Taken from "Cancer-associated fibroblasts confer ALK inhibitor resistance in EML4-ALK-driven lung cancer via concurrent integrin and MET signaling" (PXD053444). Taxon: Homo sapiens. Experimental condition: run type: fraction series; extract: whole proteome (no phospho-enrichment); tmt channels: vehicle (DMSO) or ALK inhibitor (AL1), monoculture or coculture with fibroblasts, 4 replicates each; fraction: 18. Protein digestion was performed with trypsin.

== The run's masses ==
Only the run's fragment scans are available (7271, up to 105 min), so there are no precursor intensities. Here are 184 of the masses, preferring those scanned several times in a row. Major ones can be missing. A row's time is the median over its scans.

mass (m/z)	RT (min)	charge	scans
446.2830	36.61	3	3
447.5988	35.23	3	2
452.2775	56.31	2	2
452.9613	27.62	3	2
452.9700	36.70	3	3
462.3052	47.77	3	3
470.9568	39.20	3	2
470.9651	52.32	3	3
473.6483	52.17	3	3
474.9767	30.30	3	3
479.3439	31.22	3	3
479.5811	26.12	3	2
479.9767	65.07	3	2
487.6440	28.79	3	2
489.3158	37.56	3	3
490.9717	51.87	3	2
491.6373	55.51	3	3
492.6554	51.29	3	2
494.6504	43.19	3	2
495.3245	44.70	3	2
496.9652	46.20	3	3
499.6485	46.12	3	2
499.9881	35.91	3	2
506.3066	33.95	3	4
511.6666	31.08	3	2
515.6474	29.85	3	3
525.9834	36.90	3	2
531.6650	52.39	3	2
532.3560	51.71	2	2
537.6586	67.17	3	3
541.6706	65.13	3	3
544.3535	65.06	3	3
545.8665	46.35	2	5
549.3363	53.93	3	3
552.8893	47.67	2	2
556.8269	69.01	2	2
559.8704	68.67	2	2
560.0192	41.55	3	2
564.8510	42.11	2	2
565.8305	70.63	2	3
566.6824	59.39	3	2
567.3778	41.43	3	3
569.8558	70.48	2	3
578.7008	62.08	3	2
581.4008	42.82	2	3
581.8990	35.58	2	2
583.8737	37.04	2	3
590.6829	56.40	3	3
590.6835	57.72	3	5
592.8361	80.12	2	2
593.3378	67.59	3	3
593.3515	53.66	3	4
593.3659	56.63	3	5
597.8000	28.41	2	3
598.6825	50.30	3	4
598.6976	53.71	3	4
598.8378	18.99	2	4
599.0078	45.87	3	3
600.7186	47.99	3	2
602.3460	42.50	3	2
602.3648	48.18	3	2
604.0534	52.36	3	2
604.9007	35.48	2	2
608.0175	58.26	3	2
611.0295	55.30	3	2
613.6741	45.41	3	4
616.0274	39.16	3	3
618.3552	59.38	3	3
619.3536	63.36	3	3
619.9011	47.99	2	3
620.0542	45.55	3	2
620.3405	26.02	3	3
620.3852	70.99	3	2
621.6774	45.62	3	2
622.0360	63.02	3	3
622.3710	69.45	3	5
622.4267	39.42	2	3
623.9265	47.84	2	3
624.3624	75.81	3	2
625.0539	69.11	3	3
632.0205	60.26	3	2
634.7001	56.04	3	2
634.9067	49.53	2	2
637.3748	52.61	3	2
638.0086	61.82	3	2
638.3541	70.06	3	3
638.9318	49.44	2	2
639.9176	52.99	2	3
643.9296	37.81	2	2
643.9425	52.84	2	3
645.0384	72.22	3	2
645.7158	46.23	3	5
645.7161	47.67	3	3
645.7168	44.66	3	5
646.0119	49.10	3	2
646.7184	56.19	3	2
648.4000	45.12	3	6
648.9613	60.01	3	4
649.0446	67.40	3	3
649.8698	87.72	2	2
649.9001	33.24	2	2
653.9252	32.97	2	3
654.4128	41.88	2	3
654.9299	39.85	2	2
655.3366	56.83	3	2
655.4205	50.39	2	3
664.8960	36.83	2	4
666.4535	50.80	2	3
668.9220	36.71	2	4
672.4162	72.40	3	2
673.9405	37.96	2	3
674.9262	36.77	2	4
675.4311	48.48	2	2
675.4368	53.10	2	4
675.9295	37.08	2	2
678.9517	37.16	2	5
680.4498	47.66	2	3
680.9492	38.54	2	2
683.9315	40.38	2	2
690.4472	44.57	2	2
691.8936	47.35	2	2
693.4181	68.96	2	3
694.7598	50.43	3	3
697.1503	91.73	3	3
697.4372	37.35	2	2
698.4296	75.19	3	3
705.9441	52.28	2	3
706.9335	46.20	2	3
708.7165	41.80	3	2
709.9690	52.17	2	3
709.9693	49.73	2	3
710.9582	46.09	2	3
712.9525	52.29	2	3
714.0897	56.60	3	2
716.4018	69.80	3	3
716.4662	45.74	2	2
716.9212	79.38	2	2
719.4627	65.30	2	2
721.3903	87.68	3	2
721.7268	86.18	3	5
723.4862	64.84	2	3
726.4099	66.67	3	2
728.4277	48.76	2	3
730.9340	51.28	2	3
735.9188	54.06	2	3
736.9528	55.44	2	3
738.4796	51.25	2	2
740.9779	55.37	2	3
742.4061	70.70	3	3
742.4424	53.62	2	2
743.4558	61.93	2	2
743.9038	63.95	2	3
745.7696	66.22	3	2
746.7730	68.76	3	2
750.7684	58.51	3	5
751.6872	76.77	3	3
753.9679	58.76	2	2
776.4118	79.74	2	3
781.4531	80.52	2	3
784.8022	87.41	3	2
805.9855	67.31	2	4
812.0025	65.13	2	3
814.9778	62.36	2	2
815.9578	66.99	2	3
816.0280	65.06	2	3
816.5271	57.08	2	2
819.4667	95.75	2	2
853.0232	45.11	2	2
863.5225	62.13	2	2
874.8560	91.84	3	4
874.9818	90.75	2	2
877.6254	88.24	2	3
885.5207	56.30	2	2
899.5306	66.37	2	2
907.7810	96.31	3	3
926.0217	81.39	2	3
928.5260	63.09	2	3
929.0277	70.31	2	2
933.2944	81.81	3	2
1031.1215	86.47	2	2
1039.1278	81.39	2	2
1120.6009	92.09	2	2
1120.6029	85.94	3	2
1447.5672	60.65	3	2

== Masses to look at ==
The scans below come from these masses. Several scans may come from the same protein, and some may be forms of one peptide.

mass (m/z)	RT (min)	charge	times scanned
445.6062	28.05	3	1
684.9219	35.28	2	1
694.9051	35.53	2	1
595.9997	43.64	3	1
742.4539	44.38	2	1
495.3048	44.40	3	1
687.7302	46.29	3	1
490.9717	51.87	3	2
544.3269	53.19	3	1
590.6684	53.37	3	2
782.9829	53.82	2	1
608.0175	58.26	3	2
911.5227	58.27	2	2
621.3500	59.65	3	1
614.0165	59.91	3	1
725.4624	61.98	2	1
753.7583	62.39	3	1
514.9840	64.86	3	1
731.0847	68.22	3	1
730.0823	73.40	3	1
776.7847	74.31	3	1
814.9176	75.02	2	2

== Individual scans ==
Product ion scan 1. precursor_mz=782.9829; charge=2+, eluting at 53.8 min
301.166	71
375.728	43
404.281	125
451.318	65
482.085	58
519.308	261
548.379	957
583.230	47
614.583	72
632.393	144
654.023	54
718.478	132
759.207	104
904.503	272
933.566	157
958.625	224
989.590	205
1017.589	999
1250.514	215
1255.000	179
Peak labels: b1 at 404.281, y1 at 451.318, b2 at 519.308, y2 at 548.379, b3 at 632.393, y4 at 718.478, b6 at 904.503, y6 at 933.566, a7 at 989.590, b7 at 1017.589
Best hit: (tmtpro)-VDISQGIPK(tmtpro) (99%)

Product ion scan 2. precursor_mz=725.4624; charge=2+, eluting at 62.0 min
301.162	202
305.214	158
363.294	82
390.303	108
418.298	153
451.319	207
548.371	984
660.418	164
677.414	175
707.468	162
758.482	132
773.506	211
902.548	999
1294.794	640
Peak labels: cleaved tag at 305.214, a1 at 390.303, b1 at 418.298, y1 at 451.319, y2 at 548.371, b3 at 660.418, y3 at 677.414, b4 at 773.506, b5 at 902.548
Best hit: (tmtpro)-LELLEPK(tmtpro) (99%)

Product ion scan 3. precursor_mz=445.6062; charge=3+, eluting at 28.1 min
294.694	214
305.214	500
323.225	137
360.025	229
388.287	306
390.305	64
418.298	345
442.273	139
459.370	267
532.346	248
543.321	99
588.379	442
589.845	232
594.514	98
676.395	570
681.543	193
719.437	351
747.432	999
Peak labels: y2^2 at 294.694, cleaved tag at 305.214, a1 at 390.305, b1 at 418.298, b2 at 532.346, y2 at 588.379, b4 at 676.395, a5 at 719.437, b5 at 747.432
Best hit: (tmtpro)-INSGAHK(tmtpro) (85%); alternatively other (15%)

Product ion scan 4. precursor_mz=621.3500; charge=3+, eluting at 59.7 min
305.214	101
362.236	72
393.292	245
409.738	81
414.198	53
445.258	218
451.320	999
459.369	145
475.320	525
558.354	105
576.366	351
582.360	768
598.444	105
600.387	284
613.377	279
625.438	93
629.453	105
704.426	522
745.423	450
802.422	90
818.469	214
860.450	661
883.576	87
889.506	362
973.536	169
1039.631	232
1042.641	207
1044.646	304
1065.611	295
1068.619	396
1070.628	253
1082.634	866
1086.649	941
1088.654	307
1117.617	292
Peak labels: cleaved tag at 305.214, b1 at 362.236, internal-NALD at 414.198, y1 at 451.320, b2 at 475.320, b3-H2O at 558.354, b3 at 576.366, y2 at 582.360, b4 at 704.426, y3 at 745.423, b5 at 818.469, y4 at 860.450, b6 at 889.506, y5 at 973.536, b8 at 1117.617
Best hit: (tmtpro)-GITQNALDYMK(tmtpro) (99%)

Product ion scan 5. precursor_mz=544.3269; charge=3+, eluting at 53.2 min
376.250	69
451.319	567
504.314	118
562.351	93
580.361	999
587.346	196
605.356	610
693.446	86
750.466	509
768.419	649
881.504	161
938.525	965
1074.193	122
Peak labels: b1 at 376.250, y1 at 451.319, b2 at 504.314, y2-H2O at 562.351, y2 at 580.361, b3-H2O at 587.346, b3 at 605.356, y3 at 693.446, y4 at 750.466, b4 at 768.419, b5 at 881.504, b6 at 938.525
Best hit: (tmtpro)-AQTYLGIEK(tmtpro) (99%)

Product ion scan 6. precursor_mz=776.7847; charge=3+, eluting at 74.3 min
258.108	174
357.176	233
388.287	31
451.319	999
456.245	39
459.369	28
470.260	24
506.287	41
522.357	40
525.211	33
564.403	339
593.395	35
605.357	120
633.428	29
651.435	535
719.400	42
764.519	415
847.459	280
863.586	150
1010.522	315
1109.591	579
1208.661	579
Peak labels: internal-QE at 258.108, internal-VQE at 357.176, y1 at 451.319, internal-VVQE at 456.245, internal-QEVL at 470.260, b3 at 506.287, y2 at 564.403, b4 at 605.357, y3-H2O at 633.428, y3 at 651.435, b5 at 719.400, y4 at 764.519, b6 at 847.459, y5 at 863.586, b7 at 1010.522, b8 at 1109.591, b9 at 1208.661
Best hit: (tmtpro)-SGGVNQYVVQEVLSIK(tmtpro) (99%)

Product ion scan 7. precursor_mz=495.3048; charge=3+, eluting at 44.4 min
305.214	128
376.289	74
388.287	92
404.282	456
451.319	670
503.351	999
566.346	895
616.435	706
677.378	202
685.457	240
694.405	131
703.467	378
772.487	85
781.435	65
Peak labels: cleaved tag at 305.214, a1 at 376.289, b1 at 404.282, y1 at 451.319, b2 at 503.351, y2 at 566.346, b3 at 616.435, y3-NH3 at 677.378, b4-H2O at 685.457, y3 at 694.405, b4 at 703.467, b5-H2O at 772.487, y4 at 781.435
Best hit: (tmtpro)-VVLSSQDK(tmtpro) (99%)

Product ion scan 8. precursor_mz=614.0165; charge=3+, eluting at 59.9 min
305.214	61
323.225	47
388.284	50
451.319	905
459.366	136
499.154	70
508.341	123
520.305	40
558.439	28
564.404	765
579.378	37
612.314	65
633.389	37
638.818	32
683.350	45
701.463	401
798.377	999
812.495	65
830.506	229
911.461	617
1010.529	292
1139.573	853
Peak labels: cleaved tag at 305.214, y1 at 451.319, y2 at 564.404, b2 at 612.314, b8^2 at 638.818, b3 at 683.350, y3 at 701.463, b4 at 798.377, y4-H2O at 812.495, y4 at 830.506, b5 at 911.461, b6 at 1010.529, b7 at 1139.573
Best hit: (tmtpro)-FC(cam)ADLVEHLK(tmtpro) (99%)

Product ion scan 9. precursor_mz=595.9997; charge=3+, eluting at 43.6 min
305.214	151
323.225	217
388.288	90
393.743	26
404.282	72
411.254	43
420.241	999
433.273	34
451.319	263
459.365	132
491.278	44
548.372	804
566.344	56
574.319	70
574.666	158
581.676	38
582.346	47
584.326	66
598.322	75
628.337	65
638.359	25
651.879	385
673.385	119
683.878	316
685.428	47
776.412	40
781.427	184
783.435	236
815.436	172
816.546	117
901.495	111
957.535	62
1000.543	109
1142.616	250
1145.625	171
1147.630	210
Peak labels: cleaved tag at 305.214, b1 at 420.241, y1 at 451.319, b3 at 574.319, parent-CH4SO^3 at 574.666, y7-NH3^2 at 598.322, internal-PGVLDR at 638.359, y9-CH4SO^2 at 651.879, b4 at 673.385, y9^2 at 683.878, b6 at 901.495
Best hit: (tmtpro)-DPGVLDRMM(ox)K(tmtpro) (50%); alternatively (tmtpro)-DPGVLDRM(ox)MK(tmtpro) (50%)
Too few site-determining ions to place the modification firmly.

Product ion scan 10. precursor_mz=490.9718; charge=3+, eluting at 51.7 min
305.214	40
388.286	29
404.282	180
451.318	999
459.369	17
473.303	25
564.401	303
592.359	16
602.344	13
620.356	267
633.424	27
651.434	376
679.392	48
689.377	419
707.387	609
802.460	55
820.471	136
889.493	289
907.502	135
Peak labels: cleaved tag at 305.214, b1 at 404.282, y1 at 451.318, b2-H2O at 473.303, y2 at 564.401, a3 at 592.359, b3-H2O at 602.344, b3 at 620.356, y3-H2O at 633.424, y3 at 651.434, a4 at 679.392, b4-H2O at 689.377, b4 at 707.387, b5-H2O at 802.460, b5 at 820.471, b6-H2O at 889.493, b6 at 907.502
Best hit: (tmtpro)-VSESLSLK(tmtpro) (99%)

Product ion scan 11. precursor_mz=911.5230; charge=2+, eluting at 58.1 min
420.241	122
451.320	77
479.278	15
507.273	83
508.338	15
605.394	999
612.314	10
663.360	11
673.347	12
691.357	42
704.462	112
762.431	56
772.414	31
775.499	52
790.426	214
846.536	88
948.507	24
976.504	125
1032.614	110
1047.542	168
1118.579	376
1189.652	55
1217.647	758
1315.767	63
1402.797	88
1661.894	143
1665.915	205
Peak labels: b1 at 420.241, y1 at 451.320, a2 at 479.278, b2 at 507.273, y2 at 508.338, y3 at 605.394, internal-PSVWAA at 612.314, a4 at 663.360, b4-H2O at 673.347, b4 at 691.357, y4 at 704.462, a5 at 762.431, b5-H2O at 772.414, y5 at 775.499, b5 at 790.426, y6 at 846.536, a6 at 948.507, b6 at 976.504, y7 at 1032.614, b7 at 1047.542, b8 at 1118.579, a9 at 1189.652, b9 at 1217.647, y10 at 1315.767, y11 at 1402.797
Best hit: (tmtpro)-DSPSVWAAVPGK(tmtpro) (99%)

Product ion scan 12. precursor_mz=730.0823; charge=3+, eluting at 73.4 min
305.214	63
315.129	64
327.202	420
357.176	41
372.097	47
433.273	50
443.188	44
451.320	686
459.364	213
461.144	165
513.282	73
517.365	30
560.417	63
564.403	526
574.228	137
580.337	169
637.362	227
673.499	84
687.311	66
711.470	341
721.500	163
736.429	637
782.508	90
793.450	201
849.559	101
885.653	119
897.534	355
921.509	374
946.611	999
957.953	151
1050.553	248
Peak labels: cleaved tag at 305.214, internal-GQE at 315.129, internal-QID at 357.176, b2 at 433.273, internal-GQEQ at 443.188, y1 at 451.320, y2 at 564.403, b3 at 580.337, b4 at 637.362, y3 at 711.470, b5 at 736.429, y4 at 782.508, b6 at 793.450, y5 at 897.534, b7 at 921.509, b8 at 1050.553
Best hit: (tmtpro)-GAFGVGQEQIDAFLK(tmtpro) (99%)

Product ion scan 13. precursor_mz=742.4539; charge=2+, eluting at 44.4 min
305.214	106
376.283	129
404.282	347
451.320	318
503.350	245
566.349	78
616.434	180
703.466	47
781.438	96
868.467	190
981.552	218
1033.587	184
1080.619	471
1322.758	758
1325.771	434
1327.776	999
Same neutral mass as scan 7, at another charge and at about the same time. The peaks in common include that scan's b1, b2, b3, b4, y1, y2 and y4.
Peak labels: cleaved tag at 305.214, a1 at 376.283, b1 at 404.282, y1 at 451.320, b2 at 503.350, y2 at 566.349, b3 at 616.434, b4 at 703.466, y4 at 781.438, y5 at 868.467, y6 at 981.552, b7 at 1033.587, y7 at 1080.619
Best hit: (tmtpro)-VVLSSQDK(tmtpro) (99%)

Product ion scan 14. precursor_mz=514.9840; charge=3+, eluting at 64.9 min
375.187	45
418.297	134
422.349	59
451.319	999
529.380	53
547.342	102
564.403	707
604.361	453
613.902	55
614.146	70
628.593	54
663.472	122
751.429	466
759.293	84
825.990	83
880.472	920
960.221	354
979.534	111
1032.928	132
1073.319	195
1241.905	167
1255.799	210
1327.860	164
Peak labels: b1 at 418.297, y1 at 451.319, b2 at 547.342, y2 at 564.403, b3 at 604.361, y3 at 663.472, b4 at 751.429, b5 at 880.472, b6 at 979.534
Best hit: (tmtpro)-IEGFEVLK(tmtpro) (99%)

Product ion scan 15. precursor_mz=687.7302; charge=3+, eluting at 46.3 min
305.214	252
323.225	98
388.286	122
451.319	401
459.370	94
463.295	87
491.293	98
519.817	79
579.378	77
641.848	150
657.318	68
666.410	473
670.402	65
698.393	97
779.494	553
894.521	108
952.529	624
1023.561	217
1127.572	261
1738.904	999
Peak labels: cleaved tag at 305.214, y1 at 451.319, a1 at 463.295, b1 at 491.293, b3^2 at 519.817, y2 at 579.378, b5^2 at 641.848, y3 at 666.410, b6^2 at 698.393, y4 at 779.494, y5 at 894.521, y6 at 1023.561
Best hit: (tmtpro)-WK(tmtpro)DEDISQK(tmtpro) (99%)

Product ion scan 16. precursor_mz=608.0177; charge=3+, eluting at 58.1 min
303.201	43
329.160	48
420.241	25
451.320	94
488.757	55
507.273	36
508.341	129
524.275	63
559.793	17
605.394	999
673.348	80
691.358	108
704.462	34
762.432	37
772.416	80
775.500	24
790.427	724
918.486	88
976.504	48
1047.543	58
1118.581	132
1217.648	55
The same neutral mass as scan 11, at another charge and at about the same time. The peaks in common include scan 11's b7, b8, b9, y1, y2, y3, y4 and y5.
Peak labels: y3^2 at 303.201, internal-WAA at 329.160, b1 at 420.241, y1 at 451.320, b2 at 507.273, y2 at 508.341, y3 at 605.394, b4-H2O at 673.348, b4 at 691.358, y4 at 704.462, a5 at 762.432, b5-H2O at 772.416, y5 at 775.500, b5 at 790.427, b6 at 976.504, b7 at 1047.543, b8 at 1118.581, b9 at 1217.648
Best hit: (tmtpro)-DSPSVWAAVPGK(tmtpro) (99%)

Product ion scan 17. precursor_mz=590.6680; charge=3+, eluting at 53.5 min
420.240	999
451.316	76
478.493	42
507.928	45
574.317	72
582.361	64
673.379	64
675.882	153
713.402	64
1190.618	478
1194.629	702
Peak labels: b1 at 420.240, y1 at 451.316, b3 at 574.317, y2 at 582.361, b4 at 673.379, y9^2 at 675.882, y3 at 713.402
Best hit: (tmtpro)-DPGVLDRMMK(tmtpro) (99%)

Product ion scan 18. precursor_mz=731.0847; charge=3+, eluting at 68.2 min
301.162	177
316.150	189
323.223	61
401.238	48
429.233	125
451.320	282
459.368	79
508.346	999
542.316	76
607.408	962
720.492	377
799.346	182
Peak labels: internal-SGR at 301.162, b3 at 316.150, a4 at 401.238, b4 at 429.233, y1 at 451.320, y2 at 508.346, b5 at 542.316, y3 at 607.408, y4 at 720.492
Best hit: SDLLLSGRDWNTLIVGK(tmtpro) (90%)

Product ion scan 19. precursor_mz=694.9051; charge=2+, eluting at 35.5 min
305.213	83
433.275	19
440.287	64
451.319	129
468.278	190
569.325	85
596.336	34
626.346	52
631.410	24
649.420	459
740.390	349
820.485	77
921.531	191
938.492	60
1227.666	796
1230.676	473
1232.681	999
Peak labels: cleaved tag at 305.213, a1 at 440.287, y1 at 451.319, b1 at 468.278, b2 at 569.325, b3 at 626.346, y3-H2O at 631.410, y3 at 649.420, b4 at 740.390, y5 at 820.485, y6 at 921.531, b6 at 938.492
Best hit: (tmtpro)-YTGNPTK(tmtpro) (99%)

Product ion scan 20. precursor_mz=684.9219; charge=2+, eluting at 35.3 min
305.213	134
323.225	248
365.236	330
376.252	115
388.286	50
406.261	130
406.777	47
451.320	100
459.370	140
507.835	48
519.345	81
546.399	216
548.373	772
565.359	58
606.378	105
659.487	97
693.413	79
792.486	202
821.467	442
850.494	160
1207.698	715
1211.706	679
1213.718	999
Peak labels: cleaved tag at 305.213, b1 at 406.261, y1 at 451.320, b2 at 519.345, y2 at 548.373, b3 at 606.378, b4 at 693.413, b5 at 821.467, y5 at 850.494
Best hit: (tmtpro)-TLSSQPK(tmtpro) (99%)

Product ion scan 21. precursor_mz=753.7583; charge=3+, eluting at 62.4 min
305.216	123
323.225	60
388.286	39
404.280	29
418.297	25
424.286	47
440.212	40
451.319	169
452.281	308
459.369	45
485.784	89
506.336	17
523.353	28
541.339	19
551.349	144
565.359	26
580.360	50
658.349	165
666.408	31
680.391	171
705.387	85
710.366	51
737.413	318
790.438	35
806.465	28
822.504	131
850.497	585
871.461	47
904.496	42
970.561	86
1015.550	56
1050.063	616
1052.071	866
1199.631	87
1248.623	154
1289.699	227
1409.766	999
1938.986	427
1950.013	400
Peak labels: cleaved tag at 305.216, a1 at 424.286, internal-PIND at 440.212, y1 at 451.319, b1 at 452.281, y5^2 at 485.784, a2 at 523.353, b2 at 551.349, y2 at 580.360, b3 at 680.391, y9^2 at 705.387, b4 at 737.413, y11^2 at 790.438, y4-NH3 at 806.465, a5 at 822.504, b5 at 850.497, y13^2 at 904.496, y5 at 970.561, y7 at 1199.631, b9 at 1289.699, y9 at 1409.766
Best hit: (tmtpro)-FVEGLPINDFSREK(tmtpro) (99%)

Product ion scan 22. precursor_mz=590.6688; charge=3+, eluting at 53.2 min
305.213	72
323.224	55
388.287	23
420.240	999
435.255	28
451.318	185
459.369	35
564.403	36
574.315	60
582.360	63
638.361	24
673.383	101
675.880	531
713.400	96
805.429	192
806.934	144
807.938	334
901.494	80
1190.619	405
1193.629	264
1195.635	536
The same precursor as scan 17 and at about the same time. The peaks in common include scan 17's b1, b3, b4, y1, y2, y3 and y9^2.
Peak labels: cleaved tag at 305.213, b1 at 420.240, y4^2 at 435.255, y1 at 451.318, b3 at 574.315, y2 at 582.360, internal-PGVLDR at 638.361, b4 at 673.383, y9^2 at 675.880, y3 at 713.400, b6 at 901.494
Best hit: (tmtpro)-DPGVLDRMMK(tmtpro) (99%)

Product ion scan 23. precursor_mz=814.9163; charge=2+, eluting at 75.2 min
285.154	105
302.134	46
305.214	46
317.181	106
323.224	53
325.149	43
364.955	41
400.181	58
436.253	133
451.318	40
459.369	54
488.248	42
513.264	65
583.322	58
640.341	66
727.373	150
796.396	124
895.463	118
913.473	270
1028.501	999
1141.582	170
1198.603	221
Peak labels: internal-LGN at 285.154, internal-SVD at 302.134, cleaved tag at 305.214, y3 at 317.181, internal-DLGN at 400.181, b1 at 436.253, y5 at 488.248, b2 at 583.322, b3 at 640.341, b4 at 727.373, b5-H2O at 796.396, b6-H2O at 895.463, b6 at 913.473, b7 at 1028.501, b8 at 1141.582, b9 at 1198.603
Best hit: (tmtpro)-MFGSSVDLGNLGQ (99%)

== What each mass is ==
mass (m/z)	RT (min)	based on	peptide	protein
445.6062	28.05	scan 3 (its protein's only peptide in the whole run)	(tmtpro)-INSGAHK(tmtpro)	APOB (rests on one peptide)
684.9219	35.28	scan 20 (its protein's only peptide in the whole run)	(tmtpro)-TLSSQPK(tmtpro)	AFAP1 (rests on one peptide)
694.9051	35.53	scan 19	(tmtpro)-YTGNPTK(tmtpro)	PCYOX1
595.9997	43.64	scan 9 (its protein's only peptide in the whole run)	(tmtpro)-DPGVLDRMM(ox)K(tmtpro) (site uncertain)	S100A11 (rests on one peptide)
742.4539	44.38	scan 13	(tmtpro)-VVLSSQDK(tmtpro)	NOMO1 (or a close relative)
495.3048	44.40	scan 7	(tmtpro)-VVLSSQDK(tmtpro)	NOMO1 (or a close relative)
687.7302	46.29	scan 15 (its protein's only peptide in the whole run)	(tmtpro)-WK(tmtpro)DEDISQK(tmtpro)	HCCS (rests on one peptide)
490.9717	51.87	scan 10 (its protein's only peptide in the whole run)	(tmtpro)-VSESLSLK(tmtpro)	A2M of Bos taurus, a contaminant (rests on one peptide)
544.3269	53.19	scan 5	(tmtpro)-AQTYLGIEK(tmtpro)	UTRN
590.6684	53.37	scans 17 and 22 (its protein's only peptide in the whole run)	(tmtpro)-DPGVLDRMMK(tmtpro)	S100A11 (rests on one peptide)
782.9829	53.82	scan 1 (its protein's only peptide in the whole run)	(tmtpro)-VDISQGIPK(tmtpro)	NMD3 (rests on one peptide)
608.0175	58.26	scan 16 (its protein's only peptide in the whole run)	(tmtpro)-DSPSVWAAVPGK(tmtpro)	PFN1 (rests on one peptide)
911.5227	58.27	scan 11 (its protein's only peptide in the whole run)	(tmtpro)-DSPSVWAAVPGK(tmtpro)	PFN1 (rests on one peptide)
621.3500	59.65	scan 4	(tmtpro)-GITQNALDYMK(tmtpro)	UBR4
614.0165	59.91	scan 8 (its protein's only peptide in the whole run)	(tmtpro)-FC(cam)ADLVEHLK(tmtpro)	PRTFDC1 (rests on one peptide)
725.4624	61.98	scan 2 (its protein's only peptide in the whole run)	(tmtpro)-LELLEPK(tmtpro)	VPS39 (rests on one peptide)
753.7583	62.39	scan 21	(tmtpro)-FVEGLPINDFSREK(tmtpro)	MDH1
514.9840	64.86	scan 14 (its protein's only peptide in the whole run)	(tmtpro)-IEGFEVLK(tmtpro)	PPP1R7 (rests on one peptide)
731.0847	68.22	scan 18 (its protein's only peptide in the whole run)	SDLLLSGRDWNTLIVGK(tmtpro)	PRMT5 (rests on one peptide)
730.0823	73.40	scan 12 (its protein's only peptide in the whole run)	(tmtpro)-GAFGVGQEQIDAFLK(tmtpro)	CNOT1 (rests on one peptide)
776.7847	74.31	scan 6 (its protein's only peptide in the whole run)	(tmtpro)-SGGVNQYVVQEVLSIK(tmtpro)	NCAPD2 (rests on one peptide)
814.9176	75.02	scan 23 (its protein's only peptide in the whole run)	(tmtpro)-MFGSSVDLGNLGQ	PRKAR2A (rests on one peptide)